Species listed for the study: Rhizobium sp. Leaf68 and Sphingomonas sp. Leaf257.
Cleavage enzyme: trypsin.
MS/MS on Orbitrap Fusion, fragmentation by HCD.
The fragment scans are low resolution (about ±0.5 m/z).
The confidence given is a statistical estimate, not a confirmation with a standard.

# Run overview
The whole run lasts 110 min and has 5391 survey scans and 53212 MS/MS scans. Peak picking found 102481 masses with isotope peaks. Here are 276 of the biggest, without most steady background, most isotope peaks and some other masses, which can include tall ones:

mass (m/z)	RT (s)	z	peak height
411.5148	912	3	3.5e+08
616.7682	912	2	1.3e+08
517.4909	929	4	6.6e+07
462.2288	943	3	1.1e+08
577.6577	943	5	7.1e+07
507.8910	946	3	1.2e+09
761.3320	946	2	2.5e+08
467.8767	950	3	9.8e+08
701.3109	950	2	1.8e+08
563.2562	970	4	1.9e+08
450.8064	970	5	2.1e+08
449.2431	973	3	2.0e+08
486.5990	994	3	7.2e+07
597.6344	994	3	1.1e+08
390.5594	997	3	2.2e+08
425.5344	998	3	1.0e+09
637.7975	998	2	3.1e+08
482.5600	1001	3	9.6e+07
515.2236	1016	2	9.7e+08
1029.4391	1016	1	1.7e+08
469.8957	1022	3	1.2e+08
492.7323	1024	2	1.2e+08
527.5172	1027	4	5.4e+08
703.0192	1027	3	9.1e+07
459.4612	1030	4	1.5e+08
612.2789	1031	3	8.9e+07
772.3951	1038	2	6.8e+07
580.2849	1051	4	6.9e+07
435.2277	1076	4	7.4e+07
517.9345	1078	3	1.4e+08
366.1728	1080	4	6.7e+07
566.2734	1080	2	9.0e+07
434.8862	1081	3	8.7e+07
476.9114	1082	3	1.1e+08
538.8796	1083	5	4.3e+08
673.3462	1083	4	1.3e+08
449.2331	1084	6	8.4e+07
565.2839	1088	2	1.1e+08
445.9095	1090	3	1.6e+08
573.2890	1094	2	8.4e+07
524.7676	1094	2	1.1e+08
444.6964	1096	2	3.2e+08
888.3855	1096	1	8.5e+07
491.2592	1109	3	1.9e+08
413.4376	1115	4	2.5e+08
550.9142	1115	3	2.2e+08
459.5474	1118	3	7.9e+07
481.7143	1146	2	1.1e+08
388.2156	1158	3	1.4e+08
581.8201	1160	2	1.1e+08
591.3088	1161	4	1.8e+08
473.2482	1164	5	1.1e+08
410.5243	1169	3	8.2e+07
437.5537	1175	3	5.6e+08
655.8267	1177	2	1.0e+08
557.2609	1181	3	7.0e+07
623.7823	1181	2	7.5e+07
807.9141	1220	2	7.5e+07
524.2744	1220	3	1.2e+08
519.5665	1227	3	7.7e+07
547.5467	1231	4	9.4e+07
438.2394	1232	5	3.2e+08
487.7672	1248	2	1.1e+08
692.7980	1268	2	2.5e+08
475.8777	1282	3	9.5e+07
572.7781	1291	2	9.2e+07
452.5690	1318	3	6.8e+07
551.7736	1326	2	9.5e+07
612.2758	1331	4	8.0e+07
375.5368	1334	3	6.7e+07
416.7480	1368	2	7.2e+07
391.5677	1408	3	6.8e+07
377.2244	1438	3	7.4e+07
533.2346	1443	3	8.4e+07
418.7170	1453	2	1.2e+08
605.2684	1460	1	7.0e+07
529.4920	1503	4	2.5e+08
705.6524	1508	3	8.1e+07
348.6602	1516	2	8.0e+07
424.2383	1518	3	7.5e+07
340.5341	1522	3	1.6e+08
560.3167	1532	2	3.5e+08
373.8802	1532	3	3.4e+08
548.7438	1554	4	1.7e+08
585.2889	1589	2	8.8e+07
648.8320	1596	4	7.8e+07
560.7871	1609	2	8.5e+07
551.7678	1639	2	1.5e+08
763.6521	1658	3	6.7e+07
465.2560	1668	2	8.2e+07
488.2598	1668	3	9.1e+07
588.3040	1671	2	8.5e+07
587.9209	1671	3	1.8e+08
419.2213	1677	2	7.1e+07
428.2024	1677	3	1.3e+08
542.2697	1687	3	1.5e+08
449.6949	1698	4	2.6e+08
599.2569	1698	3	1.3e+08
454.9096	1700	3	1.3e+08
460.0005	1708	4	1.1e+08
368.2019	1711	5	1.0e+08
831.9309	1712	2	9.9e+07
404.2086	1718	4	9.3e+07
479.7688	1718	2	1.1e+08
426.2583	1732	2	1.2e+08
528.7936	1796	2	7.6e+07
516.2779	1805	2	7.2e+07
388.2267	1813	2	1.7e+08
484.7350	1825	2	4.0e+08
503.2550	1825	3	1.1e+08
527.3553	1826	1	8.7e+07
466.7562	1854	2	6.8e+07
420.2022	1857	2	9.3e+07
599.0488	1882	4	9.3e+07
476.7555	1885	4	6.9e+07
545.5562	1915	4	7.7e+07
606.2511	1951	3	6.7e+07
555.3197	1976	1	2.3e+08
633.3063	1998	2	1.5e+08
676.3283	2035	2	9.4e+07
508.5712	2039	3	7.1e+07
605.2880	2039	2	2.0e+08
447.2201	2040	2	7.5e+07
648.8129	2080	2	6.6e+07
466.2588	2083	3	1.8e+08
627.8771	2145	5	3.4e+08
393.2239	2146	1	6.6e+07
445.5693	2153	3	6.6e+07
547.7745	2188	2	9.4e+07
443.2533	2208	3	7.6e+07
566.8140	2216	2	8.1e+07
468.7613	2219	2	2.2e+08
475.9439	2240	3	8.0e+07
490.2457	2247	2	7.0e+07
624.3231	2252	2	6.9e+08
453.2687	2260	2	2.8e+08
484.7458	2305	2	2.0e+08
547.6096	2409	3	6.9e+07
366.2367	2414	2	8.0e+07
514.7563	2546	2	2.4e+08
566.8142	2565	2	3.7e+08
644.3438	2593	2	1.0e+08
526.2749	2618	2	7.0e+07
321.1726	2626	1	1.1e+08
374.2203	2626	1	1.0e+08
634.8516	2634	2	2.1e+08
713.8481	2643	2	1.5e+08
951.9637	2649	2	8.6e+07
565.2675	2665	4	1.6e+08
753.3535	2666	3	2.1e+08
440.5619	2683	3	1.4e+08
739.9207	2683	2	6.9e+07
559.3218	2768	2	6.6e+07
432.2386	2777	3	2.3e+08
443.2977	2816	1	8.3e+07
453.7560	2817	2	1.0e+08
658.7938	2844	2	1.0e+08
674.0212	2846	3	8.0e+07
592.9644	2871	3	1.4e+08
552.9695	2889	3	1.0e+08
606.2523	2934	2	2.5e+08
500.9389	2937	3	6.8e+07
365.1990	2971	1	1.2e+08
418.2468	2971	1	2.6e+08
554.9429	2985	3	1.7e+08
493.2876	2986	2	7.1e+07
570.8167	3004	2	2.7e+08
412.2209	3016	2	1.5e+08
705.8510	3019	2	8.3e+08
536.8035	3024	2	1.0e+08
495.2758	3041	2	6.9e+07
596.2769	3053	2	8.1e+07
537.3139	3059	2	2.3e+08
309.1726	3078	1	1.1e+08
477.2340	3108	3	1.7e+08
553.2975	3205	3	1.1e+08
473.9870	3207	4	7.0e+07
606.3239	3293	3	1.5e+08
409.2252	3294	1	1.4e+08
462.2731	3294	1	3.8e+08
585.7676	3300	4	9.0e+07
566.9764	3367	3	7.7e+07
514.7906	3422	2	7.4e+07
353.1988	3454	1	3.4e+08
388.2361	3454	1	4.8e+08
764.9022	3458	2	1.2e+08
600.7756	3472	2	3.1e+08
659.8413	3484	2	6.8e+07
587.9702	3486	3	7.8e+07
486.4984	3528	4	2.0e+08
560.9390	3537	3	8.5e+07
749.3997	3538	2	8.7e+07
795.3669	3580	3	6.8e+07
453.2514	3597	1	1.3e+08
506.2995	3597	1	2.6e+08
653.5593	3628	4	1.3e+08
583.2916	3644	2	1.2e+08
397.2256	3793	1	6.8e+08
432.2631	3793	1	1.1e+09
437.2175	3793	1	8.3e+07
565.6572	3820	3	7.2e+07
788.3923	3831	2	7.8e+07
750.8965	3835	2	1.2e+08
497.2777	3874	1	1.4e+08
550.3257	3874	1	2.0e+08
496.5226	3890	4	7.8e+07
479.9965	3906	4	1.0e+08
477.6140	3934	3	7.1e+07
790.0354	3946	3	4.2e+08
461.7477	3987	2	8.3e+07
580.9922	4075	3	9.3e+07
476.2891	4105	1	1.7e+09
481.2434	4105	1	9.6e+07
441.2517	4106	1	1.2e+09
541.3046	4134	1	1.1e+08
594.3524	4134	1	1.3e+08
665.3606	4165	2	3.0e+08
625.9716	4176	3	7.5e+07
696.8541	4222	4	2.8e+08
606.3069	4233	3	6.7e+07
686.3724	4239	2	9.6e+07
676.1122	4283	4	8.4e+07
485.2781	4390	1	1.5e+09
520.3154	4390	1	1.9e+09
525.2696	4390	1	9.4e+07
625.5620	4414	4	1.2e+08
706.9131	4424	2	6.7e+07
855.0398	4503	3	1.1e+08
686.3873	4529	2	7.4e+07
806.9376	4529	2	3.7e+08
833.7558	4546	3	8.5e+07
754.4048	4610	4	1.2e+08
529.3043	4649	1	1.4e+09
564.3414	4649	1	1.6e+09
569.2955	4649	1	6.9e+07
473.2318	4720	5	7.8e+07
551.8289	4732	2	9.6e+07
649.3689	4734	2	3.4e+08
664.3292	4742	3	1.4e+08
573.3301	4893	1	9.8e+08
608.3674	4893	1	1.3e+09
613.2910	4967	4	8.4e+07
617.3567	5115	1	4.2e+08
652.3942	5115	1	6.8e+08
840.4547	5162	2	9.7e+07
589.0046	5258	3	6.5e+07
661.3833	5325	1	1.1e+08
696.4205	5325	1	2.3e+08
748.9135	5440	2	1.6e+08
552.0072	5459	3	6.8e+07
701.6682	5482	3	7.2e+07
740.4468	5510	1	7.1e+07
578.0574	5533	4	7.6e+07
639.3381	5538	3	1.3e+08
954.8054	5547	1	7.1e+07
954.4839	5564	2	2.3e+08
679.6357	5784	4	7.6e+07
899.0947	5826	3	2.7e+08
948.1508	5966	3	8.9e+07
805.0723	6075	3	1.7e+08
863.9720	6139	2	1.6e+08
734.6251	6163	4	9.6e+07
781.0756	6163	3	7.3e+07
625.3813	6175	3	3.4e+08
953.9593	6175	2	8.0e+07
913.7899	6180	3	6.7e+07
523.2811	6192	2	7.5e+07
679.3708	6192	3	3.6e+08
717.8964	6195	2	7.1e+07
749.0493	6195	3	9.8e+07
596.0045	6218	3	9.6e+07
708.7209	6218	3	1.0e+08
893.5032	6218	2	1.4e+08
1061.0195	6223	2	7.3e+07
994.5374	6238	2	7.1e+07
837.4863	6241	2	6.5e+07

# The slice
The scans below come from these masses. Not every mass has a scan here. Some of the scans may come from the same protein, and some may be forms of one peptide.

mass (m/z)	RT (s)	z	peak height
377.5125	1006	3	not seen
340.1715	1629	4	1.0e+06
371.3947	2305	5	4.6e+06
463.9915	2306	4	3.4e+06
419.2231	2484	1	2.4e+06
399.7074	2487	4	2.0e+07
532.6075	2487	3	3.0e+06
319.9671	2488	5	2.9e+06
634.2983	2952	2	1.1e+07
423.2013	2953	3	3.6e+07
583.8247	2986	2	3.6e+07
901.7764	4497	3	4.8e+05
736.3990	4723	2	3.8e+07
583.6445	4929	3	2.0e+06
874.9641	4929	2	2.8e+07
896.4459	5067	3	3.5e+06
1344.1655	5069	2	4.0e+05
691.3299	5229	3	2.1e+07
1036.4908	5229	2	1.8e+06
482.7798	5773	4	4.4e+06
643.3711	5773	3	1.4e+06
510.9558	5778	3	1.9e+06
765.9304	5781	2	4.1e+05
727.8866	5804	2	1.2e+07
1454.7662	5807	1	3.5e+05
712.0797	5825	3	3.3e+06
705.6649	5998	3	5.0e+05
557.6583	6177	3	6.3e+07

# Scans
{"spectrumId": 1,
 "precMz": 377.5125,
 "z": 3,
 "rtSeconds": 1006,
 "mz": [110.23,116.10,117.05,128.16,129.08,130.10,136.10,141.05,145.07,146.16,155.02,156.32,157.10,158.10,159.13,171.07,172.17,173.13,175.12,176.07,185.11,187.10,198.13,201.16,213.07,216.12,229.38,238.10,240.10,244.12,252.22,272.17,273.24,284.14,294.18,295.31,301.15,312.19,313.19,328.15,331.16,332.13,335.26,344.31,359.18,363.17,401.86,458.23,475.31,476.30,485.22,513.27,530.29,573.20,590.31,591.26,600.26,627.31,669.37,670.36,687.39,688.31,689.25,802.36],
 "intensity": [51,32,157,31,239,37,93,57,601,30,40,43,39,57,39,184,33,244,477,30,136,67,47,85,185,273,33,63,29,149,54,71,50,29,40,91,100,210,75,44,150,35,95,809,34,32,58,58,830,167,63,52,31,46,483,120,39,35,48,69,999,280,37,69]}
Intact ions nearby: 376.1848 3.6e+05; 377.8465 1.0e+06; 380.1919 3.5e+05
Peptide call: ISGADPDYHR
Probability correct: 99%
From: Catalase (HKX05_19820, A0A7Y7QYC4, Sphingomonas sanguinis)
Peak annotations:
- Imm-H, 110.23
- Imm-Y, 136.10
- y1-NH3, 158.10
- a2, 173.13
- y1, 175.12
- b2, 201.16
- y2-H2O, 294.18
- y2, 312.19
- y5-H2O++, 335.26
- y5++, 344.31
- y3-NH3, 458.23
- y3, 475.31
- y3 isotope, 476.30
- y4, 590.31
- y4 isotope, 591.26
- y5-H2O, 669.37
- y5, 687.39
- y5 isotope, 688.31
- y6, 802.36

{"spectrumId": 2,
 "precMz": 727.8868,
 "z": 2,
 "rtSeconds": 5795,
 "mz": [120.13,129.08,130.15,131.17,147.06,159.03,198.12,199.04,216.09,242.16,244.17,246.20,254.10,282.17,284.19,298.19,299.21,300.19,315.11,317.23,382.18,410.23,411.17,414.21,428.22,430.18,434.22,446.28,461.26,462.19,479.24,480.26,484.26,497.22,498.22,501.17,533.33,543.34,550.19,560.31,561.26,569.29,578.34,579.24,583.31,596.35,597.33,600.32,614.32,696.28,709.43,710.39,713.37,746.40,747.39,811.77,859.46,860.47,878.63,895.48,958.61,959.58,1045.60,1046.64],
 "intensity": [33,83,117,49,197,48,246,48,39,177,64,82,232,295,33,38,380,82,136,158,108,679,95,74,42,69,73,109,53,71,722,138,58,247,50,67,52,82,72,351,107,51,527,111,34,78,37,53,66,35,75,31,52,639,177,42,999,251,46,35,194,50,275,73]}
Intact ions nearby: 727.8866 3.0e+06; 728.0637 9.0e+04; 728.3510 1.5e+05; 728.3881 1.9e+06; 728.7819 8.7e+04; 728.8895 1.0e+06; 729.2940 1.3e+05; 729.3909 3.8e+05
Peptide call: (pyro)-QGLQSVLWNEAVK
Probability correct: 99%
From: Catalase (HKX05_19820, A0A7Y7QYC4, Sphingomonas sanguinis)
Peak annotations:
- y1-H2O, 129.08
- y1-NH3, 130.15
- y1, 147.06
- Imm-W, 159.03
- y2, 246.20
- a3, 254.10
- b3, 282.17
- y3-H2O, 299.21
- y3, 317.23
- a4, 382.18
- b4, 410.23
- b4 isotope, 411.17
- y4-H2O, 428.22
- y4, 446.28
- b5-H2O, 479.24
- b5, 497.22
- b5 isotope, 498.22
- y5-NH3, 543.34
- y5, 560.31
- y5 isotope, 561.26
- b6-H2O, 578.34
- b6-H2O isotope, 579.24
- b6, 596.35
- b6 isotope, 597.33
- b7, 709.43
- b7 isotope, 710.39
- y6, 746.40
- y6 isotope, 747.39
- y7, 859.46
- y7 isotope, 860.47
- b8, 895.48
- y8, 958.61
- y8 isotope, 959.58
- y9, 1045.60
- y9 isotope, 1046.64

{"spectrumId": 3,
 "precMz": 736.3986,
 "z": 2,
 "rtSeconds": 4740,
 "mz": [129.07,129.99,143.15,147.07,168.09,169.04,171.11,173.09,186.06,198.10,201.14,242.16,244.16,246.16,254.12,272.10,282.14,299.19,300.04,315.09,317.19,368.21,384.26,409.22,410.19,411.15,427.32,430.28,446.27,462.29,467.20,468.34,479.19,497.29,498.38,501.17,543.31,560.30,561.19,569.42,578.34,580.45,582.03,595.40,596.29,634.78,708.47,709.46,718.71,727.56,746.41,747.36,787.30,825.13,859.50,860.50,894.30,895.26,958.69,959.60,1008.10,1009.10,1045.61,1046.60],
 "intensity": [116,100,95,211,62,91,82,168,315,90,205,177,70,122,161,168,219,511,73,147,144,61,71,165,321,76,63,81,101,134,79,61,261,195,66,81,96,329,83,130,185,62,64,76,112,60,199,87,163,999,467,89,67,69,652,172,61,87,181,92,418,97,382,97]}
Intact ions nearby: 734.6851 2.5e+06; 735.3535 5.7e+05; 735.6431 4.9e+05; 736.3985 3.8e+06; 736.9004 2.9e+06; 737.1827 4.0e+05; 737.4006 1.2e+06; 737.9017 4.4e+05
Compared with scan 2, this peptide measures about 17.02 Da heavier. The peaks in common include that scan's y2, y3, y4, y5, y6, y7, y8 and y9. Moved by the same mass: scan 2's b3 to 299.19, b4 to 427.32.
Peptide call: QGLQSVLWNEAVK
Probability correct: 99%
From: Catalase (HKX05_19820, A0A7Y7QYC4, Sphingomonas sanguinis)
Peak annotations:
- y1-H2O, 129.07
- y1, 147.07
- b2-H2O, 168.09
- b2-NH3, 169.04
- b2, 186.06
- y2, 246.16
- b3-NH3, 282.14
- b3, 299.19
- y3, 317.19
- b4-H2O, 409.22
- b4-NH3, 410.19
- b4-NH3 isotope, 411.15
- b4, 427.32
- y7++, 430.28
- y4, 446.27
- b5-NH3, 497.29
- b5-NH3 isotope, 498.38
- y5-NH3, 543.31
- y5, 560.30
- y5 isotope, 561.19
- b6-H2O, 595.40
- b6-NH3, 596.29
- b7-H2O, 708.47
- b7-H2O isotope, 709.46
- p-H2O++, 727.56
- y6, 746.41
- y6 isotope, 747.36
- y7, 859.50
- y7 isotope, 860.50
- y8, 958.69
- y8 isotope, 959.60
- y9, 1045.61
- y9 isotope, 1046.60

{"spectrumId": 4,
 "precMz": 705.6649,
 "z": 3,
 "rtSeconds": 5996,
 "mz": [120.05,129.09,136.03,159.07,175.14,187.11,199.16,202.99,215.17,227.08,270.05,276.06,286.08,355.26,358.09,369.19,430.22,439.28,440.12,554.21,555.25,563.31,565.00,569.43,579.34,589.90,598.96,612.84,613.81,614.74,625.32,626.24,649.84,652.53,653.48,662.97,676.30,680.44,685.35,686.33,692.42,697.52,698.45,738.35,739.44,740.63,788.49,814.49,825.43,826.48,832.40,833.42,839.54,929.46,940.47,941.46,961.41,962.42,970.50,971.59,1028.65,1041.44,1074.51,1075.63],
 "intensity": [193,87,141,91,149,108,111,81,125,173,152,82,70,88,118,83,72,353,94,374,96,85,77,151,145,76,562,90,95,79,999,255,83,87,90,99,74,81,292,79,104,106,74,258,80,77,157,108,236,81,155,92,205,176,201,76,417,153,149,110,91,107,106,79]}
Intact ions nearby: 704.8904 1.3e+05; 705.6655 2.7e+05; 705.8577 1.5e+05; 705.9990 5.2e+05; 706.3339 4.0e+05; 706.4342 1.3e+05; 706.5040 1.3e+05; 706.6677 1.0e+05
Peptide call: (carb)-GYGAHGVFELTDSLADYTR
Probability correct: 55%
From: Catalase (HKX05_19820, A0A7Y7QYC4, Sphingomonas sanguinis), if the peptide is right
Peak annotations:
- Imm-F, 120.05
- Imm-Y, 136.03
- y1, 175.14
- y2, 276.06
- y3, 439.28
- y3 isotope, 440.12
- y4, 554.21
- y4 isotope, 555.25
- b11-H2O++, 579.34
- y16+++, 598.96
- y5, 625.32
- y5 isotope, 626.24
- b13-H2O++, 680.44
- b7, 685.35
- b7 isotope, 686.33
- y6, 738.35
- y6 isotope, 739.44
- y7, 825.43
- y7 isotope, 826.48
- b8, 832.40
- b8 isotope, 833.42
- y8, 940.47
- y8 isotope, 941.46
- b9, 961.41
- b9 isotope, 962.42
- y9, 1041.44
- b10, 1074.51
- b10 isotope, 1075.63

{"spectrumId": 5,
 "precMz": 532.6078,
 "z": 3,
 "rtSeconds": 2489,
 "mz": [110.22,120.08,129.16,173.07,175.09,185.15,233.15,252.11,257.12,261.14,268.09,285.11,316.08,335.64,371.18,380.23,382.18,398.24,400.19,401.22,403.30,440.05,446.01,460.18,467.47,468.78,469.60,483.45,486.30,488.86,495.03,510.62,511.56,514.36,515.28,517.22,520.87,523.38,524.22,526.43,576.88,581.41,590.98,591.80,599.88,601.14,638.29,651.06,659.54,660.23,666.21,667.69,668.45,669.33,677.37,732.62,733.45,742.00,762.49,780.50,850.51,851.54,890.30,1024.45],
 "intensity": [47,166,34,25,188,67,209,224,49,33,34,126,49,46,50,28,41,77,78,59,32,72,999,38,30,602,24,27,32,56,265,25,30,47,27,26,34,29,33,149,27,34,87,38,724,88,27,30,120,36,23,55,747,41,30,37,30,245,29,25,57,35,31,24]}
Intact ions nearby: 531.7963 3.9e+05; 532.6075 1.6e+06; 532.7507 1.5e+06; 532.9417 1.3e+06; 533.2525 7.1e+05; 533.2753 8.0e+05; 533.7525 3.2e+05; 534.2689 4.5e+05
Peptide call: IFHFDHERIPER
Probability correct: 99%
From: Catalase (HKX05_19820, A0A7Y7QYC4, Sphingomonas sanguinis)
Peak annotations:
- Imm-H, 110.22
- Imm-F, 120.08
- y1, 175.09
- a2, 233.15
- b2, 261.14
- b3-H2O, 380.23
- b3, 398.24
- y10+++, 446.01
- y7++, 468.78
- y11+++, 495.03
- y4, 514.36
- y8++, 526.43
- y9-H2O++, 590.98
- y9++, 599.88
- y10-H2O++, 659.54
- b5, 660.23
- y10++, 668.45
- y11++, 742.00

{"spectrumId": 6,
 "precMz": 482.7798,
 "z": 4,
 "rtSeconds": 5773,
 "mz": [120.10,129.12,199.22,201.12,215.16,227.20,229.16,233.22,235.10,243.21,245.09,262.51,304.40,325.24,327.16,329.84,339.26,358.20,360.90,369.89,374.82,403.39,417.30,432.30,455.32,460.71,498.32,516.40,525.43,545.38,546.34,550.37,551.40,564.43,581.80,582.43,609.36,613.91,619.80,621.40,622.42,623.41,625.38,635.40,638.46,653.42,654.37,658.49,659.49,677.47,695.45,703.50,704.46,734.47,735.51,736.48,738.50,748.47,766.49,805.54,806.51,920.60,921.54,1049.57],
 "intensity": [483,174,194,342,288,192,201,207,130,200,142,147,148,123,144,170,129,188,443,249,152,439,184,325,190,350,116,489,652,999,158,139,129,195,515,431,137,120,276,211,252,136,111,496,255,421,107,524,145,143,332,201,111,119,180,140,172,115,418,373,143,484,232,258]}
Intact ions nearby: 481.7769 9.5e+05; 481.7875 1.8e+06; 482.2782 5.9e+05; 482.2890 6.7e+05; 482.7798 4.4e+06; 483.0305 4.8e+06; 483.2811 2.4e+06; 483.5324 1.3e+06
Peptide call: AGLRGPTLLEDFILREK
Probability correct: 99%
From: Catalase (HKX05_19820, A0A7Y7QYC4, Sphingomonas sanguinis)
Peak annotations:
- Imm-F, 120.10
- b2, 129.12
- b7++, 327.16
- y5++, 329.84
- b8-H2O++, 374.82
- y6++, 403.39
- y3, 432.30
- b5, 455.32
- y7++, 460.71
- y8++, 525.43
- y4, 545.38
- y4 isotope, 546.34
- y9++, 581.80
- a7, 625.38
- b7-H2O, 635.40
- y10++, 638.46
- b7, 653.42
- b7 isotope, 654.37
- y5, 658.49
- y5 isotope, 659.49
- b8-H2O, 748.47
- y6, 805.54
- y6 isotope, 806.51
- y7, 920.60
- y7 isotope, 921.54
- y8, 1049.57

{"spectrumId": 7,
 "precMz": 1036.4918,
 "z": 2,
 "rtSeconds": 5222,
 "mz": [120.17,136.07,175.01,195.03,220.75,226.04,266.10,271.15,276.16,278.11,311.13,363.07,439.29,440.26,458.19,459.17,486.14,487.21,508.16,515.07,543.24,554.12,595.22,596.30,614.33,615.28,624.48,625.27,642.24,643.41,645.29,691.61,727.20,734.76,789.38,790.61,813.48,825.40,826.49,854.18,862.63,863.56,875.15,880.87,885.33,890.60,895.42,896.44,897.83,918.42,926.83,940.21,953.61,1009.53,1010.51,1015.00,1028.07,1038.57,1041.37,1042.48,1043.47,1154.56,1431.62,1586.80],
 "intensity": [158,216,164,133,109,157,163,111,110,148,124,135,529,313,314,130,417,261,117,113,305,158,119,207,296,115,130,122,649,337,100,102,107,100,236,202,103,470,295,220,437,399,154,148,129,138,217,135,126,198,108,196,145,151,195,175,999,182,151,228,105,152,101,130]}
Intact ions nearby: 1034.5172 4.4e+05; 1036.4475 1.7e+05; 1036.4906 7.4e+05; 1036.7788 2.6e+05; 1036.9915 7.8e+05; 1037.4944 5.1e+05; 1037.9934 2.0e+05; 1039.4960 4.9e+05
Peptide call: GYGAHGVFELTDSLADYTR
Probability correct: 99%
From: Catalase (HKX05_19820, A0A7Y7QYC4, Sphingomonas sanguinis)
Peak annotations:
- Imm-F, 120.17
- Imm-Y, 136.07
- y1, 175.01
- y2, 276.16
- b3, 278.11
- y3, 439.29
- a5, 458.19
- b5, 486.14
- b6, 543.24
- y4, 554.12
- a7, 614.33
- y5, 625.27
- b7, 642.24
- b7 isotope, 643.41
- b8, 789.38
- y7, 825.40
- y7 isotope, 826.49
- y15++, 862.63
- b9, 918.42
- y9, 1041.37
- y10, 1154.56
- y14, 1586.80

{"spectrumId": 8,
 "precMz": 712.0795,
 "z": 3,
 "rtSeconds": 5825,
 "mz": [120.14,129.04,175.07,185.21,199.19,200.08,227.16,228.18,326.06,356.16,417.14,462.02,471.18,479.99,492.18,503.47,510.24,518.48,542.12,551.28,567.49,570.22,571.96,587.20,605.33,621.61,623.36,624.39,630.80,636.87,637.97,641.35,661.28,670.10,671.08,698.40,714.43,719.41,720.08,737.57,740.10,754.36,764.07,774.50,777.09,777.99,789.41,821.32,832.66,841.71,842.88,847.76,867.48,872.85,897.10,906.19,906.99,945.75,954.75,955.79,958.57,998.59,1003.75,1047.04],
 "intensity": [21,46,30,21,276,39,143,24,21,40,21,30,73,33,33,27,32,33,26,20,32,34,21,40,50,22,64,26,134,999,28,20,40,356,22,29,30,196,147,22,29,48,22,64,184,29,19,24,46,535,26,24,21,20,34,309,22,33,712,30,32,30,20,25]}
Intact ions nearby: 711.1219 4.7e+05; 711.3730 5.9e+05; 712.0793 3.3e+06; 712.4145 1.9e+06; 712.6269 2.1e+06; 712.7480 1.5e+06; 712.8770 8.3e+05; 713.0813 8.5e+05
Peptide call: LIPEEDVPVRIVGTLTLNR
Probability correct: 99%
From: Catalase (HKX05_19820, A0A7Y7QYC4, Sphingomonas sanguinis)
Peak annotations:
- y1, 175.07
- a2, 199.19
- b2, 227.16
- y10++, 571.96
- y11++, 621.61
- y17+++, 636.87
- y12++, 670.10
- y13++, 719.41
- y7, 774.50
- y14++, 777.09
- y15++, 841.71
- y16++, 906.19
- y17++, 954.75

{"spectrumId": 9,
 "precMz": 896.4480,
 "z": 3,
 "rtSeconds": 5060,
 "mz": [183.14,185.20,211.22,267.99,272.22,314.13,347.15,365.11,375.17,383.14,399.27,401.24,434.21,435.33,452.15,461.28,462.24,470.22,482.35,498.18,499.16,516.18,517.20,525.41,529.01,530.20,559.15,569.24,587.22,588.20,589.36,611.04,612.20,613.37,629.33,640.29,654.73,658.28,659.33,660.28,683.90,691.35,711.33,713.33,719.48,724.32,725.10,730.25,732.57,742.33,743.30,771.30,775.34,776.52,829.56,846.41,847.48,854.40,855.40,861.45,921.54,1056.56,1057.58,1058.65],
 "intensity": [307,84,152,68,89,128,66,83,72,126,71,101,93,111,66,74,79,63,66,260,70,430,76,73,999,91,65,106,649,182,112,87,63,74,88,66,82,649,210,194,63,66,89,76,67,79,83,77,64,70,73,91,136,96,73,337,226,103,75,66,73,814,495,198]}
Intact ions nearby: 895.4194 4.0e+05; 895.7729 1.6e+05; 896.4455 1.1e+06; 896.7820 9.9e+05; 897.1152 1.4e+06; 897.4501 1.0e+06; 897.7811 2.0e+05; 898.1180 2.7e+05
Peptide call: (pyro)-QTTSDAALTMTTQQGIPIADAQNSLK
Probability correct: 99%
From: Catalase (HKX05_19820, A0A7Y7QYC4, Sphingomonas sanguinis)
Peak annotations:
- b3, 314.13
- y3, 347.15
- b4-H2O, 383.14
- b4, 401.24
- y4, 461.28
- b5-H2O, 498.18
- b5, 516.18
- b5 isotope, 517.20
- y10++, 529.01
- b6-H2O, 569.24
- b6, 587.22
- b6 isotope, 588.20
- y5, 589.36
- b7-H2O, 640.29
- b7, 658.28
- b7 isotope, 659.33
- a8, 743.30
- b8, 771.30
- y7, 775.34
- y8, 846.41
- y8 isotope, 847.48
- b9-H2O, 854.40
- b18++, 921.54
- y10, 1056.56
- y10 isotope, 1057.58

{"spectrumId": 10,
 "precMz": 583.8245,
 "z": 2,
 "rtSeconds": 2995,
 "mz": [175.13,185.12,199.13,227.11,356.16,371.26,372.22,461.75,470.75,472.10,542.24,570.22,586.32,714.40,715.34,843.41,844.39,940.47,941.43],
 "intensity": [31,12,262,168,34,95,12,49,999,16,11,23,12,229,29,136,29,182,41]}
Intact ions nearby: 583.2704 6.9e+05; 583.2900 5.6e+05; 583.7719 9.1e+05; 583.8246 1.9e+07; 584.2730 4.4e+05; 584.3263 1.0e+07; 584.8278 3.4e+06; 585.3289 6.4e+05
Against scan 8, the neutral mass is about 967.58 Da lighter. The peaks in common include that scan's b2 and y1. Moved by the same mass, divided by the ion's charge: scan 8's y17++ to 470.75 (y8++ here).
Peptide call: LIPEEDVPVR
Probability correct: 99%
From: Catalase (HKX05_19820, A0A7Y7QYC4, Sphingomonas sanguinis)
Peak annotations:
- y1, 175.13
- a2, 199.13
- b2, 227.11
- y3, 371.26
- y3 isotope, 372.22
- y8-H2O++, 461.75
- y8++, 470.75
- y6, 714.40
- y6 isotope, 715.34
- y7, 843.41
- y7 isotope, 844.39
- y8, 940.47
- y8 isotope, 941.43

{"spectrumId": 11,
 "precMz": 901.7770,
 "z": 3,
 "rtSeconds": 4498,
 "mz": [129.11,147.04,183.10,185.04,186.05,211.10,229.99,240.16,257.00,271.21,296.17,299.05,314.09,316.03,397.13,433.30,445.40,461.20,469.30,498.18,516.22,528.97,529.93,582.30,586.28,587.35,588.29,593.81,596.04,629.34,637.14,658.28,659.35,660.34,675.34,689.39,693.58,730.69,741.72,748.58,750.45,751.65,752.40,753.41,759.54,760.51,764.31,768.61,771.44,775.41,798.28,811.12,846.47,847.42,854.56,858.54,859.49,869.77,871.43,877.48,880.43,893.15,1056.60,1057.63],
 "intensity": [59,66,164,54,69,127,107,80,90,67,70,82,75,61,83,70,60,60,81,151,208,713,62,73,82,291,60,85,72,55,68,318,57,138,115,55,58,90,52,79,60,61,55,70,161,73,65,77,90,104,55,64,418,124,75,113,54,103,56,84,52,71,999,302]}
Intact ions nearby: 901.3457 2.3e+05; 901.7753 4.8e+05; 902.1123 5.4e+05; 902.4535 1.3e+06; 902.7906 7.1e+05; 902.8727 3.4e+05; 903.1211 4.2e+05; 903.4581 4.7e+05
Against scan 9, the neutral mass is about 15.99 Da heavier. Shared peaks include that scan's b6, b7, b8, y4, y7, y8, y10 and y10++.
Peptide call: (pyro)-QTTSDAALTM(ox)TTQQGIPIADAQNSLK
Probability correct: 90%
From: Catalase (HKX05_19820, A0A7Y7QYC4, Sphingomonas sanguinis)
Peak annotations:
- y1-H2O, 129.11
- y1, 147.04
- a2, 185.04
- b3-H2O, 296.17
- b3, 314.09
- y4, 461.20
- b5-H2O, 498.18
- b5, 516.22
- y10++, 528.97
- b6, 587.35
- b6 isotope, 588.29
- b7, 658.28
- b7 isotope, 659.35
- y6, 660.34
- b13++, 675.34
- b8-H2O, 753.41
- b8, 771.44
- y7, 775.41
- y8, 846.47
- y8 isotope, 847.42
- y10, 1056.60
- y10 isotope, 1057.63

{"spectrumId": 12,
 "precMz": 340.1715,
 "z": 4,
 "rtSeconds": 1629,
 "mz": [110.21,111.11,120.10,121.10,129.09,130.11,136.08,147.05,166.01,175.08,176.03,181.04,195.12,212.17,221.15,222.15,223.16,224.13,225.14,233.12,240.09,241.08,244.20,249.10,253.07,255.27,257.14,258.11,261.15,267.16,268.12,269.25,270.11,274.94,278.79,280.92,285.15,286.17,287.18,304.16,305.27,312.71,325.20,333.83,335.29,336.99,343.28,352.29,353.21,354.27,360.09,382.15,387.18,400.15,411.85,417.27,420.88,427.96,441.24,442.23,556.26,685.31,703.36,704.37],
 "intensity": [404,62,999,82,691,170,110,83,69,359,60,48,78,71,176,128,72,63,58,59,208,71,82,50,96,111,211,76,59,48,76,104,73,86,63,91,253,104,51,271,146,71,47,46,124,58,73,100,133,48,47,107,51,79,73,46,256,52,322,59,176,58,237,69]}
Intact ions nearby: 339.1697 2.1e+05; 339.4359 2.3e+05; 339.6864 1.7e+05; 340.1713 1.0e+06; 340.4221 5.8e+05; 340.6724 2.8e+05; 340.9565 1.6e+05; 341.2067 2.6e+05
Peptide call: EKIFHFDHER
Probability correct: 95%
From: Catalase (HKX05_19820, A0A7Y7QYC4, Sphingomonas sanguinis)
Peak annotations:
- Imm-H, 110.21
- Imm-F, 120.10
- y1, 175.08
- y3++, 221.15
- b2-H2O, 240.09
- y6+++, 280.92
- y2, 304.16
- y5++, 352.29
- b3-H2O, 353.21
- y6++, 420.88
- y3, 441.24
- y3 isotope, 442.23
- y4, 556.26
- y5, 703.36
- y5 isotope, 704.37

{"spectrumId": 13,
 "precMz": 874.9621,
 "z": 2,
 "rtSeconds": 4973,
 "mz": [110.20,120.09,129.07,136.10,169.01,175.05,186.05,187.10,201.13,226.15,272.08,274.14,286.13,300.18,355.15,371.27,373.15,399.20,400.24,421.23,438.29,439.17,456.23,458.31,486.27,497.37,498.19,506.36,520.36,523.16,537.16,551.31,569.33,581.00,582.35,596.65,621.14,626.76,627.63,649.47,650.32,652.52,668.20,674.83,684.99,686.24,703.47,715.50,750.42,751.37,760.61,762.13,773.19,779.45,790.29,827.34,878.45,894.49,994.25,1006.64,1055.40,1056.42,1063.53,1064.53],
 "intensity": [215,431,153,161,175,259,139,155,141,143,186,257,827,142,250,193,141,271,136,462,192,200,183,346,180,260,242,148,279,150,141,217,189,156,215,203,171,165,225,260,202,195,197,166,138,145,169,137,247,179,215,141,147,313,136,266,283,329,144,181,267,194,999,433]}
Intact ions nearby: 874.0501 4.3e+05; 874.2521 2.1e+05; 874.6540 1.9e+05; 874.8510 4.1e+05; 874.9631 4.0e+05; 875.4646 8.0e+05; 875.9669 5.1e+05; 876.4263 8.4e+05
Peptide call: ADVLSTVGQQTEVFVR
Probability correct: 99%
From: Catalase (HKX05_19820, A0A7Y7QYC4, Sphingomonas sanguinis)
Peak annotations:
- Imm-F, 120.09
- b2-H2O, 169.01
- y1, 175.05
- b2, 187.10
- y2, 274.14
- b3, 286.13
- a4, 371.27
- b4, 399.20
- y3, 421.23
- a5, 458.31
- b5, 486.27
- y4, 520.36
- b6-H2O, 569.33
- y5, 649.47
- b7, 686.24
- y6, 750.42
- y7, 878.45
- y8, 1006.64
- y9, 1063.53
- y9 isotope, 1064.53

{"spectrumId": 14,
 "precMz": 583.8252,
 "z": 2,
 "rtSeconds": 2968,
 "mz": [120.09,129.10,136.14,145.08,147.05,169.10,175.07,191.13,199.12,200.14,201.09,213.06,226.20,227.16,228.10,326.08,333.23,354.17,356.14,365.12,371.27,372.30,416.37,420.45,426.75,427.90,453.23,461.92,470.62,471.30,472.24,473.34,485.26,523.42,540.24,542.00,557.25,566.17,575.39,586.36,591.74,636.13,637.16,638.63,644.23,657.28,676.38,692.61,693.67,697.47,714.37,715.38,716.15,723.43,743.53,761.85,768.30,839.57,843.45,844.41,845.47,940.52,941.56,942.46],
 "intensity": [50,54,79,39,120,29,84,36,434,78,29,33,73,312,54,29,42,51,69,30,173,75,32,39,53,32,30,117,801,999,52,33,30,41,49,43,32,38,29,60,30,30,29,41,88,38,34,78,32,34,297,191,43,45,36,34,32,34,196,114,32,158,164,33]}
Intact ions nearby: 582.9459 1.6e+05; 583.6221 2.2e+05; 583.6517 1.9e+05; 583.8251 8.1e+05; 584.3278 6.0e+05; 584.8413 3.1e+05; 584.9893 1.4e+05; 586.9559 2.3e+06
The same precursor as scan 10 and at about the same time. Shared peaks include scan 10's b2, y1, y3, y6, y7, y8 and y8++.
Peptide call: LIPEEDVPVR
Probability correct: 99%
From: Catalase (HKX05_19820, A0A7Y7QYC4, Sphingomonas sanguinis)
Peak annotations:
- y1, 175.07
- a2, 199.12
- b2, 227.16
- y3, 371.27
- y8-H2O++, 461.92
- y8++, 470.62
- y6, 714.37
- y7, 843.45
- y7 isotope, 844.41
- y8, 940.52

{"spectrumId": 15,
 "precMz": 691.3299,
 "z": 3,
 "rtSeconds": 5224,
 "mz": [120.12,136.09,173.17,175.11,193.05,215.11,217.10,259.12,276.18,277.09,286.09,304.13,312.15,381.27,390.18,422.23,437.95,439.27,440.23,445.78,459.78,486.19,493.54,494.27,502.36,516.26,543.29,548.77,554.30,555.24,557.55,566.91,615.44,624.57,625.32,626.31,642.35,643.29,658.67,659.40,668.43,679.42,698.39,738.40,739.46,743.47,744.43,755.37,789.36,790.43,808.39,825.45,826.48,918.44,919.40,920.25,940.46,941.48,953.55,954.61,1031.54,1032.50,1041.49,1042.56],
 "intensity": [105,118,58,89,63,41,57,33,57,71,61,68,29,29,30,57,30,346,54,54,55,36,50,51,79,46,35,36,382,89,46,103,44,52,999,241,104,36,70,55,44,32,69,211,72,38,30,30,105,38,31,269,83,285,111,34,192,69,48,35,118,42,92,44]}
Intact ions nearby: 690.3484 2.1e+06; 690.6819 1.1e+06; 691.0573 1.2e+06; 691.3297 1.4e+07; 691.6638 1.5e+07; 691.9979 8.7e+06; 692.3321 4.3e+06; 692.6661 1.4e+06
The same neutral mass as scan 7, in a different charge state and at about the same time. Recurring here: that scan's b9, y1, y2, y3, y4, y5, y7 and y9.
Peptide call: GYGAHGVFELTDSLADYTR
Probability correct: 99%
From: Catalase (HKX05_19820, A0A7Y7QYC4, Sphingomonas sanguinis)
Peak annotations:
- Imm-F, 120.12
- Imm-Y, 136.09
- y1, 175.11
- a2, 193.05
- y2-NH3, 259.12
- y2, 276.18
- y3-NH3, 422.23
- y3, 439.27
- y3 isotope, 440.23
- b9++, 459.78
- b5, 486.19
- b10++, 516.26
- b6, 543.29
- y4, 554.30
- y4 isotope, 555.24
- b11++, 566.91
- y5, 625.32
- y5 isotope, 626.31
- b7 or y11++, 642.35
- y6, 738.40
- y6 isotope, 739.46
- b8, 789.36
- b8 isotope, 790.43
- y7, 825.45
- y7 isotope, 826.48
- b9, 918.44
- b9 isotope, 919.40
- y8, 940.46
- y8 isotope, 941.48
- b10, 1031.54
- b10 isotope, 1032.50
- y9, 1041.49
- y9 isotope, 1042.56

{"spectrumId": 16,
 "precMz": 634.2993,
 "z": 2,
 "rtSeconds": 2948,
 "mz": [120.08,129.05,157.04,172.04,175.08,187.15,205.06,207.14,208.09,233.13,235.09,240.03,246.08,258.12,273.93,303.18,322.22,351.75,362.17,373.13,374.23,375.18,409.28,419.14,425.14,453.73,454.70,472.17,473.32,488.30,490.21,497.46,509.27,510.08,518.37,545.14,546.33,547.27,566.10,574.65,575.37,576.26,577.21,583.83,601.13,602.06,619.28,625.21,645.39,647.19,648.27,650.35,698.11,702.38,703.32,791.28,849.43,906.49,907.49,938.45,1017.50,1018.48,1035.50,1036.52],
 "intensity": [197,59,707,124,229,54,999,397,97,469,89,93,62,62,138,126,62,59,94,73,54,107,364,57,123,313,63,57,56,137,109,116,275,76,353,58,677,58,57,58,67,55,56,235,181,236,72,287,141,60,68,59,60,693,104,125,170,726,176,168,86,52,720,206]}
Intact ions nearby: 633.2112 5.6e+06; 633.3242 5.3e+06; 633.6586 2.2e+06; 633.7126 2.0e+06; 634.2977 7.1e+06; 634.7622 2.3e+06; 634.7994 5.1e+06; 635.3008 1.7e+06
Peptide call: TMEGFGVHSFR
Probability correct: 99%
From: Catalase (HKX05_19820, A0A7Y7QYC4, Sphingomonas sanguinis)
Peak annotations:
- Imm-F, 120.08
- y1, 175.08
- a2, 205.06
- b2, 233.13
- y2, 322.22
- y6++, 351.75
- b3, 362.17
- y3, 409.28
- b4, 419.14
- y8++, 453.73
- y9-H2O++, 509.27
- y9++, 518.37
- y4, 546.33
- y4 isotope, 547.27
- y10++, 583.83
- p-H2O++, 625.21
- y5, 645.39
- y6, 702.38
- y6 isotope, 703.32
- y7, 849.43
- y8, 906.49
- y8 isotope, 907.49
- y9-H2O, 1017.50
- y9, 1035.50
- y9 isotope, 1036.52

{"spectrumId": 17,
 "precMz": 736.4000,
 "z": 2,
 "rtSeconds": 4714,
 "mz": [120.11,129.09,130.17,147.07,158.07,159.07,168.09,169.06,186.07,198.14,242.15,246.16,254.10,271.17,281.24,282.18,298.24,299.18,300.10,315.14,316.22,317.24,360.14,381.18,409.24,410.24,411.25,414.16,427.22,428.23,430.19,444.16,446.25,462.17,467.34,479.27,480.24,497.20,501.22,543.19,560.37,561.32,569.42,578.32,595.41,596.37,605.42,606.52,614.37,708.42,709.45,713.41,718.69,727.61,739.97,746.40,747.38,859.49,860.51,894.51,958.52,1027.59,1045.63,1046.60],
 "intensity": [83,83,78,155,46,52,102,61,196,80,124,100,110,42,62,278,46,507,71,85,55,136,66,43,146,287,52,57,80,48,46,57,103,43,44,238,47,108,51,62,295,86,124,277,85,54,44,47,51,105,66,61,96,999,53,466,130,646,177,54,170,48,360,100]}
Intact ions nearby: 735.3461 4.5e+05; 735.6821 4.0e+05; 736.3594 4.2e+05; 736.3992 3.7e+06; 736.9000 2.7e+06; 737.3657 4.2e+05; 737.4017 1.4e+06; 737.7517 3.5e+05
Same precursor as scan 3 and at about the same time. Shared peaks include that scan's y3, y4, y5, y6, y7, y7++, y8 and y9.
Peptide call: QGLQSVLWNEAVK
Probability correct: 99%
From: Catalase (HKX05_19820, A0A7Y7QYC4, Sphingomonas sanguinis)
Peak annotations:
- y1-H2O, 129.09
- y1, 147.07
- a2, 158.07
- Imm-W, 159.07
- b2-H2O, 168.09
- b2, 186.07
- y2, 246.16
- a3, 271.17
- b3-H2O, 281.24
- b3-NH3, 282.18
- b3, 299.18
- y3, 317.24
- b4-H2O, 409.24
- b4-NH3, 410.24
- b4-NH3 isotope, 411.25
- b4, 427.22
- y7++, 430.19
- y4, 446.25
- b5-NH3, 497.20
- y5-NH3, 543.19
- y5, 560.37
- y5 isotope, 561.32
- b6-H2O, 595.41
- b7-H2O, 708.42
- p-H2O++, 727.61
- y6, 746.40
- y6 isotope, 747.38
- y7, 859.49
- y7 isotope, 860.51
- b8-H2O, 894.51
- y8, 958.52
- y9-H2O, 1027.59
- y9, 1045.63
- y9 isotope, 1046.60

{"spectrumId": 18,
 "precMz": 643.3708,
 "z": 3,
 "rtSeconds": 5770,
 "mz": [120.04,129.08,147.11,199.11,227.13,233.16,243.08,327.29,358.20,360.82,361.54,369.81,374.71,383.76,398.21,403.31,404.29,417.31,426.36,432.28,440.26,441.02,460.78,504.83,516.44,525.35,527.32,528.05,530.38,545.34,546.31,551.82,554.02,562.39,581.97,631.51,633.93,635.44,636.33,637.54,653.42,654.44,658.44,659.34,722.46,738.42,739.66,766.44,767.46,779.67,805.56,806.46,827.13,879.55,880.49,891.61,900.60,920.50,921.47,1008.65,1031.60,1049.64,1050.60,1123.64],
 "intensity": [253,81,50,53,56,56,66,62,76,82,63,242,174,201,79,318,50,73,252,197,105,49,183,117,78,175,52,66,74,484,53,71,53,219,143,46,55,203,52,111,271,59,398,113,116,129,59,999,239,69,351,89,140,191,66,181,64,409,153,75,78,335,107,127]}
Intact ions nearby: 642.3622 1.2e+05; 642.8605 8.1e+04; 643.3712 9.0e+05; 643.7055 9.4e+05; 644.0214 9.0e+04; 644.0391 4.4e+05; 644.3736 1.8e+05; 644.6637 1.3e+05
Same neutral mass as scan 6, in a different charge state and at about the same time. Shared peaks include that scan's y5, y6, y6++, y7, y7++, y8, y8++ and y9++.
Peptide call: AGLRGPTLLEDFILREK
Probability correct: 99%
From: Catalase (HKX05_19820, A0A7Y7QYC4, Sphingomonas sanguinis)
Peak annotations:
- Imm-F, 120.04
- b2, 129.08
- y1, 147.11
- b7++, 327.29
- b8-H2O++, 374.71
- b8++, 383.76
- b4, 398.21
- y6++, 403.31
- y3, 432.28
- b9++, 440.26
- y7++, 460.78
- b10++, 504.83
- y8-H2O++, 516.44
- y8++, 525.35
- y4-H2O, 527.32
- y4, 545.34
- y4 isotope, 546.31
- b11++, 562.39
- y9++, 581.97
- b7-H2O, 635.44
- p-H2O+++, 637.54
- b7, 653.42
- b7 isotope, 654.44
- y5, 658.44
- y5 isotope, 659.34
- y6, 805.56
- y6 isotope, 806.46
- b15++, 827.13
- b9, 879.55
- b9 isotope, 880.49
- b16++ or y15-H2O++, 891.61
- y15++, 900.60
- y7, 920.50
- y7 isotope, 921.47
- b10, 1008.65
- y8-H2O, 1031.60
- y8, 1049.64
- y8 isotope, 1050.60
- b11, 1123.64

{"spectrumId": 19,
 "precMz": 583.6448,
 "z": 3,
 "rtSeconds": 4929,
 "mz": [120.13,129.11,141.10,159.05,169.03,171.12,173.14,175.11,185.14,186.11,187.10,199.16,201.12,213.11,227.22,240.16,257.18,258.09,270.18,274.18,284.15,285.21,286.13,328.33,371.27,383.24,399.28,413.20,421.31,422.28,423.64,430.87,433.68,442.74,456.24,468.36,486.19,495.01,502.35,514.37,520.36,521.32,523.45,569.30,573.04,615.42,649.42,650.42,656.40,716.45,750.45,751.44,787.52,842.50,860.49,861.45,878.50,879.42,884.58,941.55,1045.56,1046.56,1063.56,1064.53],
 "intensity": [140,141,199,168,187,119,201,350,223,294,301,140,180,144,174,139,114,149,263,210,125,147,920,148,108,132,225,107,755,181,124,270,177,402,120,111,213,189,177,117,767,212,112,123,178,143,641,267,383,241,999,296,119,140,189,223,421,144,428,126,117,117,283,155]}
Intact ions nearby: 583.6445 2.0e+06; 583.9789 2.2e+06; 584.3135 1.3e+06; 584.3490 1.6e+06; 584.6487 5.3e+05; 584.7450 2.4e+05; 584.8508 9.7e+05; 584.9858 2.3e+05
Same neutral mass as scan 13, in a different charge state. Recurring here: scan 13's y1, y2, y3, y4, y5, y6, y7 and y9.
Peptide call: ADVLSTVGQQTEVFVR
Probability correct: 99%
From: Catalase (HKX05_19820, A0A7Y7QYC4, Sphingomonas sanguinis)
Peak annotations:
- Imm-F, 120.13
- a2, 159.05
- y1, 175.11
- b2, 187.10
- y2-NH3, 257.18
- a3, 258.09
- y2, 274.18
- b3, 286.13
- a4, 371.27
- b4, 399.28
- y3, 421.31
- y3 isotope, 422.28
- b5, 486.19
- y4-H2O, 502.35
- y4, 520.36
- y4 isotope, 521.32
- b6-H2O, 569.30
- b12++, 615.42
- y5, 649.42
- y5 isotope, 650.42
- y6, 750.45
- y6 isotope, 751.44
- y7-H2O, 860.49
- y7-NH3, 861.45
- y7, 878.50
- y7 isotope, 879.42
- y9-NH3, 1046.56
- y9, 1063.56
- y9 isotope, 1064.53

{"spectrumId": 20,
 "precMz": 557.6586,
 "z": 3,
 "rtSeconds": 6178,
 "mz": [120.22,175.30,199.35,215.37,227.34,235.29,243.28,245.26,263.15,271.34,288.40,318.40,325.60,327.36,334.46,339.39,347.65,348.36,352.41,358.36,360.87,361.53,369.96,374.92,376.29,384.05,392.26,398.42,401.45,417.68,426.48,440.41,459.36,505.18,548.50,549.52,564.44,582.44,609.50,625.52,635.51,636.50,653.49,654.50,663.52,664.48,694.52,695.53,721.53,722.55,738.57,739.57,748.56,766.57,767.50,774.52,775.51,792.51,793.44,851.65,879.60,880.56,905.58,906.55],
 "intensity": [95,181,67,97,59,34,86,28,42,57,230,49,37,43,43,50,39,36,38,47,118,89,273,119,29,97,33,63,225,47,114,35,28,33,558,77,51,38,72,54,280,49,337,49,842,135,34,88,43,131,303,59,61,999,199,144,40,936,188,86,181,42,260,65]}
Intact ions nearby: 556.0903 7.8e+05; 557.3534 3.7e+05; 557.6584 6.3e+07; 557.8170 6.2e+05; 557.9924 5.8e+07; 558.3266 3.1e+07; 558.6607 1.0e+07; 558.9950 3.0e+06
Against scan 6, the neutral mass is about 257.14 Da lighter. The peaks in common include that scan's b7 and b7++. Shifted by that mass: scan 6's y3 to 175.30 (y1 here), y4 to 288.40 (y2 here), y5 to 401.45 (y3 here), y6 to 548.50 (y4 here), y7 to 663.52 (y5 here).
Peptide call: AGLRGPTLLEDFILR
Probability correct: 99%
From: Catalase (HKX05_19820, A0A7Y7QYC4, Sphingomonas sanguinis)
Peak annotations:
- Imm-F, 120.22
- y1, 175.30
- y2-NH3, 271.34
- y2, 288.40
- b7++, 327.36
- b8-H2O++, 374.92
- b8++, 384.05
- b4, 398.42
- y3, 401.45
- b9++, 440.41
- y4, 548.50
- y4 isotope, 549.52
- b7-H2O, 635.51
- b7, 653.49
- b7 isotope, 654.50
- y5, 663.52
- y5 isotope, 664.48
- b8-H2O, 748.56
- b8, 766.57
- b8 isotope, 767.50
- y6-H2O, 774.52
- y6, 792.51
- y6 isotope, 793.44
- b9, 879.60
- b9 isotope, 880.56
- y7, 905.58
- y7 isotope, 906.55

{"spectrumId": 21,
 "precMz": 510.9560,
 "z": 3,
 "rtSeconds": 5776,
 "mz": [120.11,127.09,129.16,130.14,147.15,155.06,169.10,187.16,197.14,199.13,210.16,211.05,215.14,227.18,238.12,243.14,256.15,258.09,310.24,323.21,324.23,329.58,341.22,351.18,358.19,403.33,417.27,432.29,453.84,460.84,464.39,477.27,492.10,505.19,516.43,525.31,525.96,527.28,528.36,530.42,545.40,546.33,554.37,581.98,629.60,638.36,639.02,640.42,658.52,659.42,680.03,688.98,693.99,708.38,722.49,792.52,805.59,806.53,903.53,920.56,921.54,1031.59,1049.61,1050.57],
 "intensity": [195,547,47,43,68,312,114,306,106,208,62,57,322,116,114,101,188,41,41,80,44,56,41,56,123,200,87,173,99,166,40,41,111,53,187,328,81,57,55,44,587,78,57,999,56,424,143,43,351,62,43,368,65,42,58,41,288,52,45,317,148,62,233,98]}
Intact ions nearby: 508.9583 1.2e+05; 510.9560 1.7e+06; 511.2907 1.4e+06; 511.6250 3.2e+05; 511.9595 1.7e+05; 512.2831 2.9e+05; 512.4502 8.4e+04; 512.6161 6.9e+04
Against scan 6, the neutral mass is about 397.24 Da lighter. Shared peaks include scan 6's y6, y6++, y7, y7++, y8, y8++, y9++ and y10++. Shifted by that mass: that scan's b7 to 256.15 (b3 here).
Peptide call: GPTLLEDFILREK
Probability correct: 99%
From: Catalase (HKX05_19820, A0A7Y7QYC4, Sphingomonas sanguinis)
Peak annotations:
- Imm-F, 120.11
- a2, 127.09
- y1-H2O, 129.16
- y1, 147.15
- b2, 155.06
- b3-H2O, 238.12
- b3, 256.15
- y2-H2O, 258.09
- a4, 341.22
- y6++, 403.33
- y3, 432.29
- y7++, 460.84
- b5-H2O, 464.39
- y12+++, 492.10
- y8-H2O++, 516.43
- y8++, 525.31
- y4-H2O, 527.28
- y4, 545.40
- y4 isotope, 546.33
- y9++, 581.98
- y10++, 638.36
- y5-H2O, 640.42
- y5, 658.52
- y5 isotope, 659.42
- y11-H2O++, 680.03
- y11++, 688.98
- b7-H2O, 708.38
- y6, 805.59
- y6 isotope, 806.53
- y7-NH3, 903.53
- y7, 920.56
- y7 isotope, 921.54
- y8-H2O, 1031.59
- y8, 1049.61
- y8 isotope, 1050.57

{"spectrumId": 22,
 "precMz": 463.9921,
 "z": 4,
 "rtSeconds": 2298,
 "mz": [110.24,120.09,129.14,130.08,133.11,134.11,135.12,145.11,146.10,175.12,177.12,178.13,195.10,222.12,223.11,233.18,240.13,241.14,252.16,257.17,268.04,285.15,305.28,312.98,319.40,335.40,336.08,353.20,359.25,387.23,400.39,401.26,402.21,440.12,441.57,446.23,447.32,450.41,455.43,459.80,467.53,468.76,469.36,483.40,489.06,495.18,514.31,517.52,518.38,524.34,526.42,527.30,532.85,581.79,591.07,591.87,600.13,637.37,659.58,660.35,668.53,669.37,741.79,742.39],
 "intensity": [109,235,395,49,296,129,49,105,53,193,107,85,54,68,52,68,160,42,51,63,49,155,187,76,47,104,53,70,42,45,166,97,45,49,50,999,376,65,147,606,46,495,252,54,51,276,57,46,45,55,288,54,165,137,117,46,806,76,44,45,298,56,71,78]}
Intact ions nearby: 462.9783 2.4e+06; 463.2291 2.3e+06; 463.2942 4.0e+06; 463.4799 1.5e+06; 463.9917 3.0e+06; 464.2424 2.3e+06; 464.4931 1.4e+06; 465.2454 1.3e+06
Compared with scan 5, the neutral mass is about 257.14 Da heavier. The peaks in common include that scan's y1, y4, y7++, y8++, y9++, y10++, y10+++ and y11+++.
Peptide call: EKIFHFDHERIPER
Probability correct: 99%
From: Catalase (HKX05_19820, A0A7Y7QYC4, Sphingomonas sanguinis)
Peak annotations:
- Imm-H, 110.24
- Imm-F, 120.09
- y1, 175.12
- b2-H2O, 240.13
- b3-H2O, 353.20
- y6++ or y9+++, 400.39
- y10+++, 446.23
- y7++, 468.76
- y11+++, 495.18
- y4, 514.31
- y8++, 526.42
- y12+++, 532.85
- y9++, 600.13
- b5-H2O, 637.37
- y10++, 668.53

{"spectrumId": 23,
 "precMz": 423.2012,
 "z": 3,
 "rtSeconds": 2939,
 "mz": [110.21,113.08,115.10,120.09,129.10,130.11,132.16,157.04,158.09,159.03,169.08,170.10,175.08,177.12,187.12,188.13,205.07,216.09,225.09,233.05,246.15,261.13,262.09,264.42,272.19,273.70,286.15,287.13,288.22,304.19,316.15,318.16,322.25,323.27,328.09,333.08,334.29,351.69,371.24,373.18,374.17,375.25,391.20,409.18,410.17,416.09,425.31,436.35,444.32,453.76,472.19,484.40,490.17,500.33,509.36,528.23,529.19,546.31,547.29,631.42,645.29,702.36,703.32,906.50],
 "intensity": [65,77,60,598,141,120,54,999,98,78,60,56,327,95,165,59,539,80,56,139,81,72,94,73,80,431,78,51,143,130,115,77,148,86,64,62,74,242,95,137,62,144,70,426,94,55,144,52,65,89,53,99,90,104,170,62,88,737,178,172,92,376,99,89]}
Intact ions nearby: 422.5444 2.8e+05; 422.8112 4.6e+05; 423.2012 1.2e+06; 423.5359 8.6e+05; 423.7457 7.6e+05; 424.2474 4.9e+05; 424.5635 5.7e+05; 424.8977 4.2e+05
The same neutral mass as scan 16, in a different charge state and at about the same time. Shared peaks include scan 16's y2, y3, y4, y5, y6, y6++, y8 and y8++.
Peptide call: TMEGFGVHSFR
Probability correct: 99%
From: Catalase (HKX05_19820, A0A7Y7QYC4, Sphingomonas sanguinis)
Peak annotations:
- Imm-F, 120.09
- y1-H2O, 157.04
- y1, 175.08
- a2, 205.07
- b2, 233.05
- y4++, 273.70
- y2-H2O, 304.19
- y2, 322.25
- y6++, 351.69
- y3, 409.18
- y3 isotope, 410.17
- y7++, 425.31
- y8++, 453.76
- y9-H2O++, 509.36
- y4-H2O, 528.23
- y4-NH3, 529.19
- y4, 546.31
- y5, 645.29
- y6, 702.36
- y6 isotope, 703.32
- y8, 906.50

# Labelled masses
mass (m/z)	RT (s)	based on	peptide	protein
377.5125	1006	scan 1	ISGADPDYHR	Catalase (A0A7Y7QYC4)
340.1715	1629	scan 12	EKIFHFDHER	Catalase (A0A7Y7QYC4)
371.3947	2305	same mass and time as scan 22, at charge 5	EKIFHFDHERIPER	Catalase (A0A7Y7QYC4)
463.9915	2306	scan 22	EKIFHFDHERIPER	Catalase (A0A7Y7QYC4)
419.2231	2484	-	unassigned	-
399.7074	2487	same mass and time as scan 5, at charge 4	IFHFDHERIPER	Catalase (A0A7Y7QYC4)
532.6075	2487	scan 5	IFHFDHERIPER	Catalase (A0A7Y7QYC4)
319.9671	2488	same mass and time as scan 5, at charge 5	IFHFDHERIPER	Catalase (A0A7Y7QYC4)
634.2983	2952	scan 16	TMEGFGVHSFR	Catalase (A0A7Y7QYC4)
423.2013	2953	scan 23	TMEGFGVHSFR	Catalase (A0A7Y7QYC4)
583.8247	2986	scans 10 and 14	LIPEEDVPVR	Catalase (A0A7Y7QYC4)
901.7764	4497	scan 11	(pyro)-QTTSDAALTM(ox)TTQQGIPIADAQNSLK	Catalase (A0A7Y7QYC4)
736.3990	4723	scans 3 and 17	QGLQSVLWNEAVK	Catalase (A0A7Y7QYC4)
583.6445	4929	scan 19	ADVLSTVGQQTEVFVR	Catalase (A0A7Y7QYC4)
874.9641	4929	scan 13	ADVLSTVGQQTEVFVR	Catalase (A0A7Y7QYC4)
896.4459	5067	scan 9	(pyro)-QTTSDAALTMTTQQGIPIADAQNSLK	Catalase (A0A7Y7QYC4)
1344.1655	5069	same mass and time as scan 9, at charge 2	(pyro)-QTTSDAALTMTTQQGIPIADAQNSLK	Catalase (A0A7Y7QYC4)
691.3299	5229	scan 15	GYGAHGVFELTDSLADYTR	Catalase (A0A7Y7QYC4)
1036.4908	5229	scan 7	GYGAHGVFELTDSLADYTR	Catalase (A0A7Y7QYC4)
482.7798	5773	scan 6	AGLRGPTLLEDFILREK	Catalase (A0A7Y7QYC4)
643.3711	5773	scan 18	AGLRGPTLLEDFILREK	Catalase (A0A7Y7QYC4)
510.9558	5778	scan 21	GPTLLEDFILREK	Catalase (A0A7Y7QYC4)
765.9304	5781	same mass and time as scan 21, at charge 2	GPTLLEDFILREK	Catalase (A0A7Y7QYC4)
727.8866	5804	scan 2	(pyro)-QGLQSVLWNEAVK	Catalase (A0A7Y7QYC4)
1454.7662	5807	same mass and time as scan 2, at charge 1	(pyro)-QGLQSVLWNEAVK	Catalase (A0A7Y7QYC4)
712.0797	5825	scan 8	LIPEEDVPVRIVGTLTLNR	Catalase (A0A7Y7QYC4)
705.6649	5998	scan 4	(carb)-GYGAHGVFELTDSLADYTR (uncertain)	Catalase (A0A7Y7QYC4), if the peptide is right
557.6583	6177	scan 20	AGLRGPTLLEDFILR	Catalase (A0A7Y7QYC4)

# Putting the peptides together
- Scans 1, 2, 3, 5, 6, 7, 8, 9, 10, 11, 12, 13, 14, 15, 16, 17, 18, 19, 20, 21, 22 and 23: 14 peptides of Catalase (HKX05_19820, A0A7Y7QYC4, Sphingomonas sanguinis). These scans cover residues 46-100, 106-140, 243-253, 272-294 and 334-352 of its 722 residues. Scan 4 may belong here too.